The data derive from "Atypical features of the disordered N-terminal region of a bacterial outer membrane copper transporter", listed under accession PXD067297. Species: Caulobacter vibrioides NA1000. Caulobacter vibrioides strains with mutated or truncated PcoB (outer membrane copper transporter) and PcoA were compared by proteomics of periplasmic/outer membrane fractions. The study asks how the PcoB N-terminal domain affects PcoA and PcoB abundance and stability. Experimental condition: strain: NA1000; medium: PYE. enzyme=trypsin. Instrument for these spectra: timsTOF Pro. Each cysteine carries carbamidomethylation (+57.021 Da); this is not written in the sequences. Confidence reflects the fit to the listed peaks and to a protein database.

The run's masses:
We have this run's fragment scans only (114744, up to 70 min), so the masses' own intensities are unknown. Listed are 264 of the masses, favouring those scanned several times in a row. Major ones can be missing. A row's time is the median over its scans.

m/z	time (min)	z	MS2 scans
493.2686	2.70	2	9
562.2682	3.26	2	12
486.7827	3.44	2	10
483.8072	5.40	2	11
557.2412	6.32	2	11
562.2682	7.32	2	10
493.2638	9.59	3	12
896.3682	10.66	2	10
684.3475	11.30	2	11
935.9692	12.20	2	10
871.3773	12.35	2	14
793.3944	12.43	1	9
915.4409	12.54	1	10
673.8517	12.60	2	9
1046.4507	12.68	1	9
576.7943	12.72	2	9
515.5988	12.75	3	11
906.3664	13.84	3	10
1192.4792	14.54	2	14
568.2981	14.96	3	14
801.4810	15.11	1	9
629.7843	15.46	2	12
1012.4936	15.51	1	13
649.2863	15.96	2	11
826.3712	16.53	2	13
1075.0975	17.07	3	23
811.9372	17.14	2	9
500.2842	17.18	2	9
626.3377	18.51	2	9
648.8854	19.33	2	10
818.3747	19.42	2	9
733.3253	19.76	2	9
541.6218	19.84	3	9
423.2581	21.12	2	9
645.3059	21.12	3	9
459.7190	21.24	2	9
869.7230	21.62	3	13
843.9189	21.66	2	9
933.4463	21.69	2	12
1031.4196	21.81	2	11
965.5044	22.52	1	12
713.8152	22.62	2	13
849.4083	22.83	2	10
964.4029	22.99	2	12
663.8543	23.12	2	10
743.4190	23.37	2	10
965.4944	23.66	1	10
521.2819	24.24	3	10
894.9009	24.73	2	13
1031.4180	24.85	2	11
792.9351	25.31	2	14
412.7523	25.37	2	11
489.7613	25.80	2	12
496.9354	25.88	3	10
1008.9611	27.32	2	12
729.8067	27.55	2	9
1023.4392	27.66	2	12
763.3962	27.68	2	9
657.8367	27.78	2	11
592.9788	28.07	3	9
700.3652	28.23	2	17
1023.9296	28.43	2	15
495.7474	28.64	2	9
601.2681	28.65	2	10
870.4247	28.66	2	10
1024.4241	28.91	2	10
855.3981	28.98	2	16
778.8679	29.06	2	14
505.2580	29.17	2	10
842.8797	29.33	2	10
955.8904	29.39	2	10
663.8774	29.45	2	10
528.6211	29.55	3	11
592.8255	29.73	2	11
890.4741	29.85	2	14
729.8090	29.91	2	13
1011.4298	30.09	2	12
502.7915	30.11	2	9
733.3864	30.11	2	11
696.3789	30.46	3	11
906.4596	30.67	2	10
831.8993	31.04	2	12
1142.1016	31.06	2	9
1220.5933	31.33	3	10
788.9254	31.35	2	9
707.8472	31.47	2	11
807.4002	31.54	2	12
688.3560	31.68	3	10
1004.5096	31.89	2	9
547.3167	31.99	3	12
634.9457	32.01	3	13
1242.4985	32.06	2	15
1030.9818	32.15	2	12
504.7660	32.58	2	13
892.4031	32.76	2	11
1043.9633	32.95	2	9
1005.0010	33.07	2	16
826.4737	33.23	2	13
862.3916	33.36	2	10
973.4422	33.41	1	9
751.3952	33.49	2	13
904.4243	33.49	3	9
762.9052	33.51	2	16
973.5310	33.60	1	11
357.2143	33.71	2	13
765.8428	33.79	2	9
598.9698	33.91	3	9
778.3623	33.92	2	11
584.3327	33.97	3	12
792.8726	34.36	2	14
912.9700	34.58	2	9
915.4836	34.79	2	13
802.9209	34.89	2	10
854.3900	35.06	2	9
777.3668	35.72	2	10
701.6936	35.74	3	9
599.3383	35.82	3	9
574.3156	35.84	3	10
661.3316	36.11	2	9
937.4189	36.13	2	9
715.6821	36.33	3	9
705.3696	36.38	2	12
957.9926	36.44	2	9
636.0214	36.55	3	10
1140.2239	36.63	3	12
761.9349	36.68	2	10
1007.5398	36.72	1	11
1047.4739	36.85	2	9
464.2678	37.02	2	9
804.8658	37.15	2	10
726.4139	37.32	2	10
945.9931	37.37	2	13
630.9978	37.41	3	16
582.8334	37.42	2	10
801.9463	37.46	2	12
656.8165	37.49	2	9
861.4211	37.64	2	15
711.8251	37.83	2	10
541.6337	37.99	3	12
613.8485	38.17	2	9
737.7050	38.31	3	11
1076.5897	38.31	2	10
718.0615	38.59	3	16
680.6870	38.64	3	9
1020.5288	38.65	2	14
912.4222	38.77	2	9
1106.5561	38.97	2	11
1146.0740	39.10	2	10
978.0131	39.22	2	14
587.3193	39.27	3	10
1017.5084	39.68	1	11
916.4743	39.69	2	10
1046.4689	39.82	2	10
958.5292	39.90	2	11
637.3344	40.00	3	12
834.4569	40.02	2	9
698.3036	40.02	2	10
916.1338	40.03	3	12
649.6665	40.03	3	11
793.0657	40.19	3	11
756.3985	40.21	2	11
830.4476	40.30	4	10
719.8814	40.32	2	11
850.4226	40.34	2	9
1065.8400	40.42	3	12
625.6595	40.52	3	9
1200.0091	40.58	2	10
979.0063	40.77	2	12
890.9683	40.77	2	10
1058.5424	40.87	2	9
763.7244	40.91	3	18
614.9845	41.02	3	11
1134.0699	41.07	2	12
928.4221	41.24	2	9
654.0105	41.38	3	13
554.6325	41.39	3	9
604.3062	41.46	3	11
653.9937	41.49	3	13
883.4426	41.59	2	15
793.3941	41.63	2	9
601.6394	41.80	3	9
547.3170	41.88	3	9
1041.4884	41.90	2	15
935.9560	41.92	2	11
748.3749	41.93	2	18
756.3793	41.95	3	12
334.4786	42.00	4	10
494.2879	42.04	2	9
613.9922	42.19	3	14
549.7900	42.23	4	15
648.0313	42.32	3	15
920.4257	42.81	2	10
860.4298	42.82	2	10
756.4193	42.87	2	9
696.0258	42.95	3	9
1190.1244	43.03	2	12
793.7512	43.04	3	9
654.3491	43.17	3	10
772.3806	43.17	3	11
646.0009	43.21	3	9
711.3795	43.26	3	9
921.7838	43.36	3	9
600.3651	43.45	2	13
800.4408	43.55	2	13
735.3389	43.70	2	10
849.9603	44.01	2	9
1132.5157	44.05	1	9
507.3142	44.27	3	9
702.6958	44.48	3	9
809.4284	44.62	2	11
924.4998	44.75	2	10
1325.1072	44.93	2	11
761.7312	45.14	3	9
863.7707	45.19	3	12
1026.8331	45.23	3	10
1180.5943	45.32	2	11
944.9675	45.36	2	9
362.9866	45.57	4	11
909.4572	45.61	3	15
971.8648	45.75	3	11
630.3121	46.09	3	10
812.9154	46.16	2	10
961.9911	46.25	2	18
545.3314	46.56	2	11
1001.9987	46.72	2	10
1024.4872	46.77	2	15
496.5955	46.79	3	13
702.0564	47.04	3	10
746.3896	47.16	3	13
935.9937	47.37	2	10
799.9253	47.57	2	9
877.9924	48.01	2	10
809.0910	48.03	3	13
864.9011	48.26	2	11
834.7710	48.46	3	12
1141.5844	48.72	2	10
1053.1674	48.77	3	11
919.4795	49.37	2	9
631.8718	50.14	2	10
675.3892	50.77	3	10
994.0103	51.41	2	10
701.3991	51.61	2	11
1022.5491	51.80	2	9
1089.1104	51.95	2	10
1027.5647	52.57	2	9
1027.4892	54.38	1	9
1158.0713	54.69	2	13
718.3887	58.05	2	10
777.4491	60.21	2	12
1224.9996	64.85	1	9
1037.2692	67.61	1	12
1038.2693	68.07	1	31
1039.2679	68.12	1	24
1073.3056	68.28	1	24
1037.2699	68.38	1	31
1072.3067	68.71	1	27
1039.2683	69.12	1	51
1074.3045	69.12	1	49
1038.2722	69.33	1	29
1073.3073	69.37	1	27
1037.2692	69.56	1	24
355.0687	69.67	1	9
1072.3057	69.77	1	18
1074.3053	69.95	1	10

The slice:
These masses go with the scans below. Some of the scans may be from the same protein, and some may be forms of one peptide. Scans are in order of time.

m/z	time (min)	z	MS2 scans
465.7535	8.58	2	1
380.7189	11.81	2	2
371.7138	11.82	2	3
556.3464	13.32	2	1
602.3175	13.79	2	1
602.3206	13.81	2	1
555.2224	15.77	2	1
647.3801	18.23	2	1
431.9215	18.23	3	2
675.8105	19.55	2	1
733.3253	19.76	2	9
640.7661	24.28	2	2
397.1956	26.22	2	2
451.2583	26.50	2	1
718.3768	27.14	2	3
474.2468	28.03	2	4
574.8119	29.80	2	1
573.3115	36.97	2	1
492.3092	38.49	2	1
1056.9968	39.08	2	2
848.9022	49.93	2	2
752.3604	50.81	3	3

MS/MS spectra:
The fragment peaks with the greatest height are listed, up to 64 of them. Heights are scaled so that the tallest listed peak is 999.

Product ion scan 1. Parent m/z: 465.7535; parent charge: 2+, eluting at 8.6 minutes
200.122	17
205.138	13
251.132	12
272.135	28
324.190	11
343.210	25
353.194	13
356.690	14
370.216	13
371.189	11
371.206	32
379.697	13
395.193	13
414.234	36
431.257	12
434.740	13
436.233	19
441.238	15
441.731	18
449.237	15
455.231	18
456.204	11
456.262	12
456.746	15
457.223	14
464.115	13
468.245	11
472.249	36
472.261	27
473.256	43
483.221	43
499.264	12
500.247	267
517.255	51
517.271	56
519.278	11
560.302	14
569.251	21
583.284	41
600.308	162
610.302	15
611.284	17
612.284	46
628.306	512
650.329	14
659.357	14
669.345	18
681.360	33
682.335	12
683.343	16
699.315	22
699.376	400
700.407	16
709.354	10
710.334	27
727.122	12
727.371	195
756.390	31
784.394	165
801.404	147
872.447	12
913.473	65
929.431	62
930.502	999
Assigned peaks: 431.257 = y4, 560.302 = y5, 272.135 = b2, 371.206 = b3, 500.247 = b4, 628.306 = b5, 727.371 = b6, 784.394 = b7, 414.234 = y4-NH3, 756.390 = y7-H2O, 353.194 = b3-H2O, 483.221 = b4-NH3, 610.302 = b5-H2O, 611.284 = b5-NH3, 709.354 = b6-H2O, 710.334 = b6-NH3, 343.210 = a3, 472.249 = a4, 600.308 = a5, 699.376 = a6, 456.746 = precursor-H2O^2, 930.502 = precursor
Candidates: {"RDVEQVGK": "very high"}
Protein: Large ribosomal subunit protein bL17 (rplQ, B8H4G0)

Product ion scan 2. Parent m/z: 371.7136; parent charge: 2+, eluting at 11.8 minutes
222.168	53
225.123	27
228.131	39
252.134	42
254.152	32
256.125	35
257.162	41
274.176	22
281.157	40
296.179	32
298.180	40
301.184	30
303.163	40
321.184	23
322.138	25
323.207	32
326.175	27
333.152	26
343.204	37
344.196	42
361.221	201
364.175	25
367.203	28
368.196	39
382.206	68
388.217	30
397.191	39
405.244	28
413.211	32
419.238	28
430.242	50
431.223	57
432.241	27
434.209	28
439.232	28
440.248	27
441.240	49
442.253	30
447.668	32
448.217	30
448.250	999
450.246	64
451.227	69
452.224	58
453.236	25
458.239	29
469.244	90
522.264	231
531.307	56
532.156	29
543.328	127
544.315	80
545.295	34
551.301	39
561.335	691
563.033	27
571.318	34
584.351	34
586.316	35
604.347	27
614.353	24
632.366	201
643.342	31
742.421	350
Assigned peaks: nothing assigned
Candidates: none found

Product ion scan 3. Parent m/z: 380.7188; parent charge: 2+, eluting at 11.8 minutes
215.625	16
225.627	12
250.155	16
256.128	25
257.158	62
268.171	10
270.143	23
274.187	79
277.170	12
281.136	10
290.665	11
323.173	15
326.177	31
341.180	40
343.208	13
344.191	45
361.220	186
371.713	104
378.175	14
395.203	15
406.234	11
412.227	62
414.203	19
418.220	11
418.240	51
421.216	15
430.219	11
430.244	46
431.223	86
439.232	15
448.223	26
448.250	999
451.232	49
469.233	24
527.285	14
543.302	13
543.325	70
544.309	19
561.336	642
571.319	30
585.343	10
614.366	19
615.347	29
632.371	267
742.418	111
Assigned peaks: 274.187 = y2, 361.220 = y3, 448.250 = y4, 561.336 = y5, 632.371 = y6, 257.158 = y2-NH3, 343.208 = y3-H2O, 344.191 = y3-NH3, 430.244 = y4-H2O, 431.223 = y4-NH3, 215.625 = y4-H2O^2, 543.325 = y5-H2O, 544.309 = y5-NH3, 614.366 = y6-H2O, 615.347 = y6-NH3, 371.713 = precursor-H2O^2
Candidates: {"QAISSVR": "very high"}
Protein: Large ribosomal subunit protein bL17 (rplQ, B8H4G0)

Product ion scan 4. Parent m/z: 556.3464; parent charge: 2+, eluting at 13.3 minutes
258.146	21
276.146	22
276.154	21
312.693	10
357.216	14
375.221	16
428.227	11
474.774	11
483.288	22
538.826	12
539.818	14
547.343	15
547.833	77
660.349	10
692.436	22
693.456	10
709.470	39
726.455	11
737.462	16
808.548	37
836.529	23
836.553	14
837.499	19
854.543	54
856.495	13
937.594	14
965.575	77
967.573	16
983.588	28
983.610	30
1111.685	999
Assigned peaks: 276.154 = y2, 375.221 = y3, 854.543 = y7, 983.588 = y8, 258.146 = b2, 312.693 = b5^2, 737.462 = b6, 836.529 = b7, 965.575 = b8, 483.288 = b8^2, 357.216 = y3-H2O, 474.774 = b8-NH3^2, 709.470 = a6, 547.343 = precursor-H2O^2, 547.833 = precursor-NH3^2, 1111.685 = precursor
Candidates: {"KELRPIVEK": "very high"}
Protein: Large ribosomal subunit protein bL17 (rplQ, B8H4G0)

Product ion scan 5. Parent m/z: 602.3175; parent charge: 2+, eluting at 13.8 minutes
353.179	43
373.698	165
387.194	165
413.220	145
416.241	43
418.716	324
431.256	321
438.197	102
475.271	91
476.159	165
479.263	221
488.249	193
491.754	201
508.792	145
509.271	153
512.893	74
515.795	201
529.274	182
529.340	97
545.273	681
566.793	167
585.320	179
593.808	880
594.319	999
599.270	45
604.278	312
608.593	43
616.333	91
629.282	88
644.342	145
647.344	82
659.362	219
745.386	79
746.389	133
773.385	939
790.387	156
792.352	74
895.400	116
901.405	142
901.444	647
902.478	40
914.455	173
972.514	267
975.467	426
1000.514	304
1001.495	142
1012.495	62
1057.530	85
Against scan 1, the neutral mass is about 273.13 Da heavier. The peaks in common include scan 1's y4. Moved by the same mass: scan 1's b2 to 545.273 (b5 here), b3 to 644.342 (b6 here), b4 to 773.385 (b7 here), b5 to 901.444 (b8 here), b6 to 1000.514 (b9 here).
Assigned peaks: 431.256 = y4, 545.273 = b5, 644.342 = b6, 773.385 = b7, 387.194 = b7^2, 901.444 = b8, 1000.514 = b9, 1057.530 = b10, 529.274 = b10^2, 413.220 = b4-NH3, 491.754 = b9-H2O^2, 745.386 = a7, 972.514 = a9, 593.808 = precursor-NH3^2
Candidates: {"SSVRDVEQVGK": "very high"}
Protein: Large ribosomal subunit protein bL17 (rplQ, B8H4G0)

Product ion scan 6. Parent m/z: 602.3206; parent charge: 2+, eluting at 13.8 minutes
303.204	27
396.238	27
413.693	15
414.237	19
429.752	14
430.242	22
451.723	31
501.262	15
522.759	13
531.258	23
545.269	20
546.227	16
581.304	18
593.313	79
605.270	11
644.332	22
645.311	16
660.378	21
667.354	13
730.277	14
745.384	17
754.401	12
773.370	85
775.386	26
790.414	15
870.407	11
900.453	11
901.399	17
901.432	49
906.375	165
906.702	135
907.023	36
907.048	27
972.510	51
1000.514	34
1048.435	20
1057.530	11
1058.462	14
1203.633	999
Same precursor as scan 5 and at about the same time. Recurring here: that scan's b5, b6, b7, b8, b9 and b10.
Assigned peaks: 303.204 = y3, 430.242 = b4, 545.269 = b5, 644.332 = b6, 773.370 = b7, 901.432 = b8, 1000.514 = b9, 1057.530 = b10, 414.237 = y4-NH3, 745.384 = a7, 972.510 = a9, 593.313 = precursor-H2O^2, 1203.633 = precursor
Candidates: {"SSVRDVEQVGK": "very high"}
Protein: Large ribosomal subunit protein bL17 (rplQ, B8H4G0)

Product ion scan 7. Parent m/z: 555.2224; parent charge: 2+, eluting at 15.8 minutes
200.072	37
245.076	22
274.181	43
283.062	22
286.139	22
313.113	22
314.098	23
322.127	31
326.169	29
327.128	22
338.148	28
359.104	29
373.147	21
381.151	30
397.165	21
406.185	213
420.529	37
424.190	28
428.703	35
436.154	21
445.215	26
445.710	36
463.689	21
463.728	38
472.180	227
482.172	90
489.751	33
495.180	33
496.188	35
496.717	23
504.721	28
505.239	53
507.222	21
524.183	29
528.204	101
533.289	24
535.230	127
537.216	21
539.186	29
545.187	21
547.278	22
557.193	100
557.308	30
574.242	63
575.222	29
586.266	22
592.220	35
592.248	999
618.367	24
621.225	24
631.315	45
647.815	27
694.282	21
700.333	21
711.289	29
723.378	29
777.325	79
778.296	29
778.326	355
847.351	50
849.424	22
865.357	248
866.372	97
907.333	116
Assigned peaks: 406.185 = y3, 535.230 = y4, 592.248 = y5, 778.326 = y6, 865.357 = y7, 245.076 = b2, 574.242 = y5-H2O, 575.222 = y5-NH3, 381.151 = y6-NH3^2, 847.351 = y7-H2O, 314.098 = b3-H2O, 557.193 = b5-H2O, 373.147 = internal WGE
Candidates: {"EDSWGECAR": "very high"}
Protein: Tetratricopeptide repeat protein (CCNA_00415, A0A0H3C4J4)

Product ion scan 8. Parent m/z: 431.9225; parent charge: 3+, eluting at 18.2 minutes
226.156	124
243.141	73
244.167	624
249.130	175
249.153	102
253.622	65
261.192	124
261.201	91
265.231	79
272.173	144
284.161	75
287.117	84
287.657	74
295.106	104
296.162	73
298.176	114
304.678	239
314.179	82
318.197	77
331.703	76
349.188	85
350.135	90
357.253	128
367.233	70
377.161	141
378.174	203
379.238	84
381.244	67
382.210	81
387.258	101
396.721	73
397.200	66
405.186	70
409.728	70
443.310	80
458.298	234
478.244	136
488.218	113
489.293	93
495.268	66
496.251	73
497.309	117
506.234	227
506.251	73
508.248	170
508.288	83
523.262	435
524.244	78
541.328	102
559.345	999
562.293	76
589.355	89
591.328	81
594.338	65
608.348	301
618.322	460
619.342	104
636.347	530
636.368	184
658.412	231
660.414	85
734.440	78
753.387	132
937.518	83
Assigned peaks: 244.167 = y2, 357.253 = y3, 458.298 = y4, 559.345 = y5, 658.412 = y6, 523.262 = b4, 636.347 = b5, 937.518 = b8, 226.156 = y2-H2O, 541.328 = y5-H2O, 378.174 = b3-NH3, 506.234 = b4-NH3, 253.622 = b4-NH3^2, 409.728 = b7-H2O^2, 495.268 = a4, 608.348 = a5, 508.248 = internal HEQI
Candidates: {"KHEQIVTTLPK": "very high"}
Protein: Large ribosomal subunit protein bL17 (rplQ, B8H4G0)

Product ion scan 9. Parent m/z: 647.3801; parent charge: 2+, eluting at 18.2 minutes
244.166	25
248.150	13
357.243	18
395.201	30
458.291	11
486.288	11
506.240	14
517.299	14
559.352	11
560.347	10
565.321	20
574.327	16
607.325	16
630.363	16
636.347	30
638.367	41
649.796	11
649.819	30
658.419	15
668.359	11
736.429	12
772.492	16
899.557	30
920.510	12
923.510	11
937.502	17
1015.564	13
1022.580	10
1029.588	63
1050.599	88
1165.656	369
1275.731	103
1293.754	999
Same neutral mass as scan 8, at another charge and at about the same time. Shared peaks include scan 8's b5, b8, y2, y3, y4, y5 and y6.
Assigned peaks: 244.166 = y2, 357.243 = y3, 458.291 = y4, 559.352 = y5, 658.419 = y6, 899.557 = y8, 1165.656 = y10, 395.201 = b3, 636.347 = b5, 937.502 = b8, 1050.599 = b9, 574.327 = b10^2, 248.150 = b2-H2O, 506.240 = b4-NH3, 565.321 = b10-H2O^2, 638.367 = precursor-H2O^2, 1293.754 = precursor
Candidates: {"KHEQIVTTLPK": "very high"}
Protein: Large ribosomal subunit protein bL17 (rplQ, B8H4G0)

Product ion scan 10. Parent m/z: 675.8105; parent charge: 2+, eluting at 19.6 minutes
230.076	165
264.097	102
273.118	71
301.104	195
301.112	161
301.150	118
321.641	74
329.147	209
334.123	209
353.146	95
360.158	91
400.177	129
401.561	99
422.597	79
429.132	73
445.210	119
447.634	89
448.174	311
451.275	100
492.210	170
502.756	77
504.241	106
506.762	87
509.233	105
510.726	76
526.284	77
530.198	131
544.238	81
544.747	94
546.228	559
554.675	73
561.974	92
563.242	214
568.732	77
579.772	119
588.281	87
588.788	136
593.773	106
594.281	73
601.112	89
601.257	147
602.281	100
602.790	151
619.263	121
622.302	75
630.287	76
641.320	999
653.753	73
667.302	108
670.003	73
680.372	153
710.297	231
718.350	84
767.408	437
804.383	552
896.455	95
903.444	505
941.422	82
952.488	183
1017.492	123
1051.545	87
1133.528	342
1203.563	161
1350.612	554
Assigned peaks: 334.123 = y3, 448.174 = y4, 710.297 = y6, 301.150 = b3, 445.210 = b5, 641.320 = b7, 804.383 = b8, 903.444 = b9, 1017.492 = b10, 1203.563 = b12, 602.281 = b12^2, 530.198 = y5-NH3, 593.773 = b12-NH3^2, 667.302 = precursor-NH3^2, 1350.612 = precursor, 301.112 = internal NDA, 492.210 = internal YVND
Candidates: {"GKDSGPVYVNDAE": "very high"}
Protein: Large ribosomal subunit protein bL17 (rplQ, B8H4G0)

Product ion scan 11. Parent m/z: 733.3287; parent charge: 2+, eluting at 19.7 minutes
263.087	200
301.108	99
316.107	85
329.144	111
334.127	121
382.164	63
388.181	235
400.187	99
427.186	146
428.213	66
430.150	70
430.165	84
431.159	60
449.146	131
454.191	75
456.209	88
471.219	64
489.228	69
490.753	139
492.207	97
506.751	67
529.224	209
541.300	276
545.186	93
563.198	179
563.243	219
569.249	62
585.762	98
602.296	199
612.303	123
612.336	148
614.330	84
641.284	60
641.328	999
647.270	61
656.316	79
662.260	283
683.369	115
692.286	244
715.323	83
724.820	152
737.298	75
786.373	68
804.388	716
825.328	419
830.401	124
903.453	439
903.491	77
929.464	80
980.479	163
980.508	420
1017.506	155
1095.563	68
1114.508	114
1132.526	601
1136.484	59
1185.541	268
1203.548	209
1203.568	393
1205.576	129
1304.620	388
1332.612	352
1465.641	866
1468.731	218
Compared with scan 10, this peptide measures about 115.04 Da heavier. Recurring here: scan 10's b7, b8, b9, b10, b12 and b12^2. Moved by the same mass: that scan's y4 to 563.198 (y5 here), y6 to 825.328 (y7 here).
Assigned peaks: 263.087 = y2, 334.127 = y3, 449.146 = y4, 563.198 = y5, 662.260 = y6, 825.328 = y7, 388.181 = b4, 641.328 = b7, 804.388 = b8, 903.453 = b9, 1017.506 = b10, 1132.526 = b11, 1203.568 = b12, 602.296 = b12^2, 1332.612 = b13, 545.186 = y5-H2O, 427.186 = b5-H2O, 786.373 = b8-H2O, 1114.508 = b11-H2O, 1185.541 = b12-H2O, 1304.620 = a13, 724.820 = precursor-NH3^2, 1465.641 = precursor, 329.144 = internal VND, 492.207 = internal YVND
Candidates: {"GKDSGPVYVNDAED": "very high"}
Protein: Large ribosomal subunit protein bL17 (rplQ, B8H4G0)

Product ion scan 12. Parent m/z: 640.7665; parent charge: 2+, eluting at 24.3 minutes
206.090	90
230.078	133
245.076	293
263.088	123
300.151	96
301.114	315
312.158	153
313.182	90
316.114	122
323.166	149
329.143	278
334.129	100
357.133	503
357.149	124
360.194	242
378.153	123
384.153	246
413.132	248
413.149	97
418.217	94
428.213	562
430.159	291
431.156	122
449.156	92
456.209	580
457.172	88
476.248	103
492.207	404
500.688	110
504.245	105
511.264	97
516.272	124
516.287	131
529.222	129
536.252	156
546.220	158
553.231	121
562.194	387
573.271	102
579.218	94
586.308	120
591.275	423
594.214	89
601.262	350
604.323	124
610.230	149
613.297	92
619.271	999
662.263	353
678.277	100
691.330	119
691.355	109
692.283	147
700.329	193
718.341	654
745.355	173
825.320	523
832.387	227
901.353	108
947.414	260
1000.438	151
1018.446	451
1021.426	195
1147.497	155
Compared with scan 11, the neutral mass is about 185.12 Da lighter. Shared peaks include that scan's y2, y3, y4, y6 and y7. Shifted by that mass: that scan's b7 to 456.209 (b5 here), b8 to 619.271 (b6 here), b9 to 718.341 (b7 here), b10 to 832.387 (b8 here), b11 to 947.414 (b9 here).
Assigned peaks: 263.088 = y2, 334.129 = y3, 449.156 = y4, 662.263 = y6, 825.320 = y7, 456.209 = b5, 619.271 = b6, 718.341 = b7, 832.387 = b8, 947.414 = b9, 1018.446 = b10, 1147.497 = b11, 245.076 = y2-H2O, 316.114 = y3-H2O, 601.262 = b6-H2O, 700.329 = b7-H2O, 1000.438 = b10-H2O, 428.213 = a5, 591.275 = a6, 230.078 = internal ND, 301.114 = internal NDA, 360.194 = internal PVY, 430.159 = internal NDAE, 476.248 = internal VYVN, 492.207 = internal YVND
Candidates: {"DSGPVYVNDAED": "very high"}
Protein: Large ribosomal subunit protein bL17 (rplQ, B8H4G0)

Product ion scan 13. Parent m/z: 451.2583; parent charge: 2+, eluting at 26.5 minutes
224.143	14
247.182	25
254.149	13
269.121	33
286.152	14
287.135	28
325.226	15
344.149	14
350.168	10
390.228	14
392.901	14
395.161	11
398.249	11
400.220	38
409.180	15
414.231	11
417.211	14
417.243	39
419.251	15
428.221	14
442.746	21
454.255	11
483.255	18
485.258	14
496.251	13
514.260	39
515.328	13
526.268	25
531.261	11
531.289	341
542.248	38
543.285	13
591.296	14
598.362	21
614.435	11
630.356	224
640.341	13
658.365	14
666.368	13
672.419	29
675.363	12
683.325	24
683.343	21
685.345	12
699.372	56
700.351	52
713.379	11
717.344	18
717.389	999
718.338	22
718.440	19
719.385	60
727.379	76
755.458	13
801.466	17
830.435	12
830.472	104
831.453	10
Assigned peaks: 417.243 = y3, 531.289 = y4, 630.356 = y5, 717.389 = y6, 830.472 = y7, 598.362 = b6, 286.152 = y2-H2O, 287.135 = y2-NH3, 400.220 = y3-NH3, 514.260 = y4-NH3, 699.372 = y6-H2O, 254.149 = b3-H2O, 442.746 = precursor-NH3^2
Candidates: {"ALSVNLER": "very high"}
Protein: Tetratricopeptide repeat protein (CCNA_00415, A0A0H3C4J4)

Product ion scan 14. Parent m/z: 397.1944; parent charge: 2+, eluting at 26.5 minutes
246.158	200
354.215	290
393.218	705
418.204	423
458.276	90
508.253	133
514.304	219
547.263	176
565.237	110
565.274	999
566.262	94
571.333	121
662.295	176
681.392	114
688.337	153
Assigned peaks: 246.158 = y2, 393.218 = y3, 508.253 = y4, 565.274 = y5, 547.263 = y5-H2O
Candidates: {"DLGDFAR": "very high"}
Protein: Tetratricopeptide repeat protein (CCNA_00415, A0A0H3C4J4)

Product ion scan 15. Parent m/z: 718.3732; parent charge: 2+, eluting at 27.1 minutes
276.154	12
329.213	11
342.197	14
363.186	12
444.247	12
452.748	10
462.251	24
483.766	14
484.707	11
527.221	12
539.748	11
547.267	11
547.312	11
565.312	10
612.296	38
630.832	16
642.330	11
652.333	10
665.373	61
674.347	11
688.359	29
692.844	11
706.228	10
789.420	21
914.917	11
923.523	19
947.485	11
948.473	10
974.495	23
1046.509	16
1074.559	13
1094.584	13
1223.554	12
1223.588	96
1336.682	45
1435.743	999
Assigned peaks: 276.154 = y2, 363.186 = y3, 462.251 = y4, 947.485 = y8, 1223.588 = y10, 612.296 = y10^2, 1336.682 = y11, 342.197 = b3, 974.495 = b8, 444.247 = y4-H2O, 1435.743 = precursor
Candidates: {"VIEFVDRDVSEK": "very high"}
Protein: Large ribosomal subunit protein bL17 (rplQ, B8H4G0)

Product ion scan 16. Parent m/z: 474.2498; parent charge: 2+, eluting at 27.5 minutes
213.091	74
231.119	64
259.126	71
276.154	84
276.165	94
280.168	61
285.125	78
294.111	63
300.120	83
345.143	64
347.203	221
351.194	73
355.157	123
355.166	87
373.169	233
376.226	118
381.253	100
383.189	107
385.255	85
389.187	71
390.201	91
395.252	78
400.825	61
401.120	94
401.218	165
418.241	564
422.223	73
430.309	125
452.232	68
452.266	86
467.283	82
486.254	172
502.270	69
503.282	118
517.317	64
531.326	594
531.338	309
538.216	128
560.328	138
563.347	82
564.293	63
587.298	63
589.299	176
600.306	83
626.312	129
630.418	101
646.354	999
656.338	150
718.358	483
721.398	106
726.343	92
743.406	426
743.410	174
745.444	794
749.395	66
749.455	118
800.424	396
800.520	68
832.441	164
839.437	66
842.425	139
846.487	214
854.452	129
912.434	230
Assigned peaks: 276.165 = y2, 347.203 = y3, 418.241 = y4, 531.326 = y5, 646.354 = y6, 743.406 = y7, 800.424 = y8, 401.218 = y4-NH3
Candidates: {"FGPDLAATR": "very high"}
Protein: Tetratricopeptide repeat protein (CCNA_00415, A0A0H3C4J4)

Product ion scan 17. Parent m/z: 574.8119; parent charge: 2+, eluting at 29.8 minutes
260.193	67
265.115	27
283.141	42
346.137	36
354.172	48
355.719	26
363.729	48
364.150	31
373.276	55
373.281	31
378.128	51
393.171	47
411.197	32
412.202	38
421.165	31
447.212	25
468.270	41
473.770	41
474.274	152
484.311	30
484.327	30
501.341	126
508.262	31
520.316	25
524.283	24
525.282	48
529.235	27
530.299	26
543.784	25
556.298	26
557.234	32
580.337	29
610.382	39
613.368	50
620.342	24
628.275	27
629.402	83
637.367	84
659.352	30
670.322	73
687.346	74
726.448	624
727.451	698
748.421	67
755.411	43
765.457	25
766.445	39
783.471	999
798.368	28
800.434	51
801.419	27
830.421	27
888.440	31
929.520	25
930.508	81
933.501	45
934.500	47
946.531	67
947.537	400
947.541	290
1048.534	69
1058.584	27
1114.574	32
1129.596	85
Assigned peaks: nothing assigned
Candidates: not identified
Several fragments fit a peptide of similar m/z: AEYGPQQILK [z=2] - 364.150 = b3, 373.281 = y3, 501.341 = y4, 629.402 = y5, 726.448 = y6, 783.471 = y7, 946.531 = y8

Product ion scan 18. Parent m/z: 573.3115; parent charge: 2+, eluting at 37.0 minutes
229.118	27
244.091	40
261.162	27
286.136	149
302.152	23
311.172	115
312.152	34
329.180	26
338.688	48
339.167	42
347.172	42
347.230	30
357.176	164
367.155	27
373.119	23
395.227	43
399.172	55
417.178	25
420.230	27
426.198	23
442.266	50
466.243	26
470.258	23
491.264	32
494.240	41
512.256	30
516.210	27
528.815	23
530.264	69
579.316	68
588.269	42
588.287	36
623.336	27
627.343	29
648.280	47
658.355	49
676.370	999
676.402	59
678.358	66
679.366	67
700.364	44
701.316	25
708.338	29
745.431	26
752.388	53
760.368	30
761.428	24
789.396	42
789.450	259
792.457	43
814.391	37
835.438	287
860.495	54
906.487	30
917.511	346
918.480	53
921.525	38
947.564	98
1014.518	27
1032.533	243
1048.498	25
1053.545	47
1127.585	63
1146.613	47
Assigned peaks: 676.370 = y6, 338.688 = y6^2, 789.450 = y7, 395.227 = y7^2, 918.480 = y8, 1032.533 = y9, 357.176 = b3, 470.258 = b4, 658.355 = y6-H2O, 1014.518 = y9-H2O, 339.167 = b3-H2O, 921.525 = b8-H2O, 329.180 = a3, 442.266 = a4, 244.091 = internal NE
Candidates: {"LNELEARIST": "high"}
Protein: a variant or close relative of Tetratricopeptide repeat protein (CCNA_00415, A0A0H3C4J4)

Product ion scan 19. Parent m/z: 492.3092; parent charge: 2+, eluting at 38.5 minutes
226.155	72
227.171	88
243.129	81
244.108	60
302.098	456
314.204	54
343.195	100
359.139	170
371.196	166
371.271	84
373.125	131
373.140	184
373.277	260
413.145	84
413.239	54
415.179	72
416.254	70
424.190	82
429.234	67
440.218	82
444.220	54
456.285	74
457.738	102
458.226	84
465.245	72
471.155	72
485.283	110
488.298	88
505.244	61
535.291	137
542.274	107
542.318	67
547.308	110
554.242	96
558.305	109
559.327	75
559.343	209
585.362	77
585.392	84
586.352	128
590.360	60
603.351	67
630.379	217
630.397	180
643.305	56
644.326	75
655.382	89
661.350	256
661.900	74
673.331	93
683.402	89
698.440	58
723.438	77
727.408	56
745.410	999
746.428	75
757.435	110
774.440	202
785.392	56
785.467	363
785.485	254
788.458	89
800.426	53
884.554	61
Assigned peaks: 585.362 = y5, 698.440 = y6, 785.485 = y7, 884.554 = y8, 226.155 = y2-H2O
Candidates: {"VVSLLIDPK": "high"}
Protein: 23S rRNA methyltransferase (CCNA_02399, A0A0H3C8Z3)

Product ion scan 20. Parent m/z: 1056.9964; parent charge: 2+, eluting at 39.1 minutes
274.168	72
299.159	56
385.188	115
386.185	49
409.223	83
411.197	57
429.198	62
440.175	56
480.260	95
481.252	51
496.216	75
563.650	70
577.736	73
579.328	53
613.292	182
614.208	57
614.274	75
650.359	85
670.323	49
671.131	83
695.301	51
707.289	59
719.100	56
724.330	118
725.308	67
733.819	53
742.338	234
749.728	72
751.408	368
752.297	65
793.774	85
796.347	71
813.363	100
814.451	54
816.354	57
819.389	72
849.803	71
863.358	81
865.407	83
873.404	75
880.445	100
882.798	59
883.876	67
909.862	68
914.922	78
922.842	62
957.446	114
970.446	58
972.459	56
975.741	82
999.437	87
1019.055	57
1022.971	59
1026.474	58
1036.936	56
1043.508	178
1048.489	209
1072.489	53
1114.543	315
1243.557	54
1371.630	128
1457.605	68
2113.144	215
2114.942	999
Assigned peaks: 409.223 = y3, 480.260 = y4, 579.328 = y5, 650.359 = y6, 751.408 = y7, 880.445 = y8, 1043.508 = y9, 1114.543 = y10, 1371.630 = y13, 957.446 = y18^2, 385.188 = b4, 613.292 = b6, 742.338 = b7, 813.363 = b8, 999.437 = b10, 1026.474 = y9-NH3, 724.330 = b7-H2O, 725.308 = b7-NH3, 796.347 = b8-NH3, 1048.489 = precursor-NH3^2, 429.198 = internal LDEA
Candidates: {"AQGQLDEAGEAYETAVAYAR": "very high"}
Protein: Tetratricopeptide repeat protein (CCNA_00415, A0A0H3C4J4)

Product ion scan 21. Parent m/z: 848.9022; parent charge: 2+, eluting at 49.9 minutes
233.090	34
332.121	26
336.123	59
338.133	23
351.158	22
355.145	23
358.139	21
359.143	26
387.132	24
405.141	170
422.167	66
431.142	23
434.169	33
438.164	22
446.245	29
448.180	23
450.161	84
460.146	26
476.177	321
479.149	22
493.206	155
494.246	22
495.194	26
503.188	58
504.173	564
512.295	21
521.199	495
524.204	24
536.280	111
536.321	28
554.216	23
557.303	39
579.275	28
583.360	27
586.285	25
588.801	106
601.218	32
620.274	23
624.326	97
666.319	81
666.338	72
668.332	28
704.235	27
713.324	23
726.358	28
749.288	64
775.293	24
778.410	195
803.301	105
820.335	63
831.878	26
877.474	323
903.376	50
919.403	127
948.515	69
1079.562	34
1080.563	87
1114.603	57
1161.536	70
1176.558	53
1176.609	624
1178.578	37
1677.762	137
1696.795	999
Assigned peaks: 536.280 = y4, 778.410 = y6, 877.474 = y7, 948.515 = y8, 1079.562 = y9, 1176.609 = y10, 588.801 = y10^2, 624.326 = y11^2, 336.123 = b3, 450.161 = b4, 521.199 = b5, 749.288 = b7, 820.335 = b8, 919.403 = b9, 1161.536 = b11, 503.188 = b5-H2O, 504.173 = b5-NH3, 601.218 = b6-NH3, 803.301 = b8-NH3, 422.167 = a4, 493.206 = a5, 1696.795 = precursor, 358.139 = internal GDNA
Candidates: {"YGDNAPMAVIEFVDR": "very high"}
Protein: Large ribosomal subunit protein bL17 (rplQ, B8H4G0)

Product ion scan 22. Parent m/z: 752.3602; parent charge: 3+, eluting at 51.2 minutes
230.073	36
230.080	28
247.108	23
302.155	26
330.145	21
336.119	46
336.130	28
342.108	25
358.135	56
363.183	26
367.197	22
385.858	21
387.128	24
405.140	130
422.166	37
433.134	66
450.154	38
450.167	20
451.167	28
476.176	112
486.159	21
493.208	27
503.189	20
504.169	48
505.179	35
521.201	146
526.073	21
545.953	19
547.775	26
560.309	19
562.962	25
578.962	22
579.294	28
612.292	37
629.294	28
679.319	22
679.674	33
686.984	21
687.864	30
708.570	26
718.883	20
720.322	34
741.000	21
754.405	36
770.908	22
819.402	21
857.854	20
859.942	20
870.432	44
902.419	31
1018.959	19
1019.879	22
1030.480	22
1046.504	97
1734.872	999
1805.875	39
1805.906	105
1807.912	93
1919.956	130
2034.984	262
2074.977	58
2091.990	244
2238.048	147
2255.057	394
Against scan 21, the neutral mass is about 558.27 Da heavier. Recurring here: that scan's b3, b4 and b5. Moved by the same mass: scan 21's y10 to 1734.872 (y15 here).
Assigned peaks: 363.183 = y3, 367.197 = y6^2, 547.775 = y9^2, 612.292 = y10^2, 819.402 = y14^2, 1734.872 = y15, 1805.906 = y16, 1919.956 = y17, 2034.984 = y18, 2091.990 = y19, 1046.504 = y19^2, 336.119 = b3, 450.167 = b4, 521.201 = b5, 2074.977 = y19-NH3, 433.134 = b4-NH3, 503.189 = b5-H2O, 504.169 = b5-NH3, 422.166 = a4, 2255.057 = precursor, 302.155 = internal MAV, 358.135 = internal GDNA
Candidates: {"YGDNAPMAVIEFVDRDVSEK": "very high"}
Protein: Large ribosomal subunit protein bL17 (rplQ, B8H4G0)

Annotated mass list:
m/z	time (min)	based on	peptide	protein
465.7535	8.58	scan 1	RDVEQVGK	rplQ
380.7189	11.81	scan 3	QAISSVR	rplQ
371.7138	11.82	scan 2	unknown	-
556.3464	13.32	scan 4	KELRPIVEK	rplQ
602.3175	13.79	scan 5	SSVRDVEQVGK	rplQ
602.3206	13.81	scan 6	SSVRDVEQVGK	rplQ
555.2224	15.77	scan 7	EDSWGECAR	Tetratricopeptide repeat protein (A0A0H3C4J4)
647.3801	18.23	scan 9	KHEQIVTTLPK	rplQ
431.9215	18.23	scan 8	KHEQIVTTLPK	rplQ
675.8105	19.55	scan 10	GKDSGPVYVNDAE	rplQ
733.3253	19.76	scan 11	GKDSGPVYVNDAED	rplQ
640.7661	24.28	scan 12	DSGPVYVNDAED	rplQ
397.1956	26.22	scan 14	DLGDFAR	Tetratricopeptide repeat protein (A0A0H3C4J4)
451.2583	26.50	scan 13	ALSVNLER	Tetratricopeptide repeat protein (A0A0H3C4J4)
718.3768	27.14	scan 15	VIEFVDRDVSEK	rplQ
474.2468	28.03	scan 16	FGPDLAATR	Tetratricopeptide repeat protein (A0A0H3C4J4)
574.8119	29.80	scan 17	unknown	-
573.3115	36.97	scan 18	LNELEARIST	a variant or close relative of Tetratricopeptide repeat protein (A0A0H3C4J4)
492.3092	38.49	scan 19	VVSLLIDPK	23S rRNA methyltransferase (A0A0H3C8Z3)
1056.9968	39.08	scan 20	AQGQLDEAGEAYETAVAYAR	Tetratricopeptide repeat protein (A0A0H3C4J4)
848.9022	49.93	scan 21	YGDNAPMAVIEFVDR	rplQ
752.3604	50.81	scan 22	YGDNAPMAVIEFVDRDVSEK	rplQ

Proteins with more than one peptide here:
- Scans 1, 3, 4, 5, 6, 8, 9, 10, 11, 12, 15, 21 and 22: 11 peptides of Large ribosomal subunit protein bL17 (rplQ, B8H4G0). These scans cover residues 30-40, 42-50, 65-78 and 104-137 of its 137 residues.
- Scans 7, 13, 14, 16, 18 and 20: 6 peptides of Tetratricopeptide repeat protein (CCNA_00415, A0A0H3C4J4) or of its close relatives.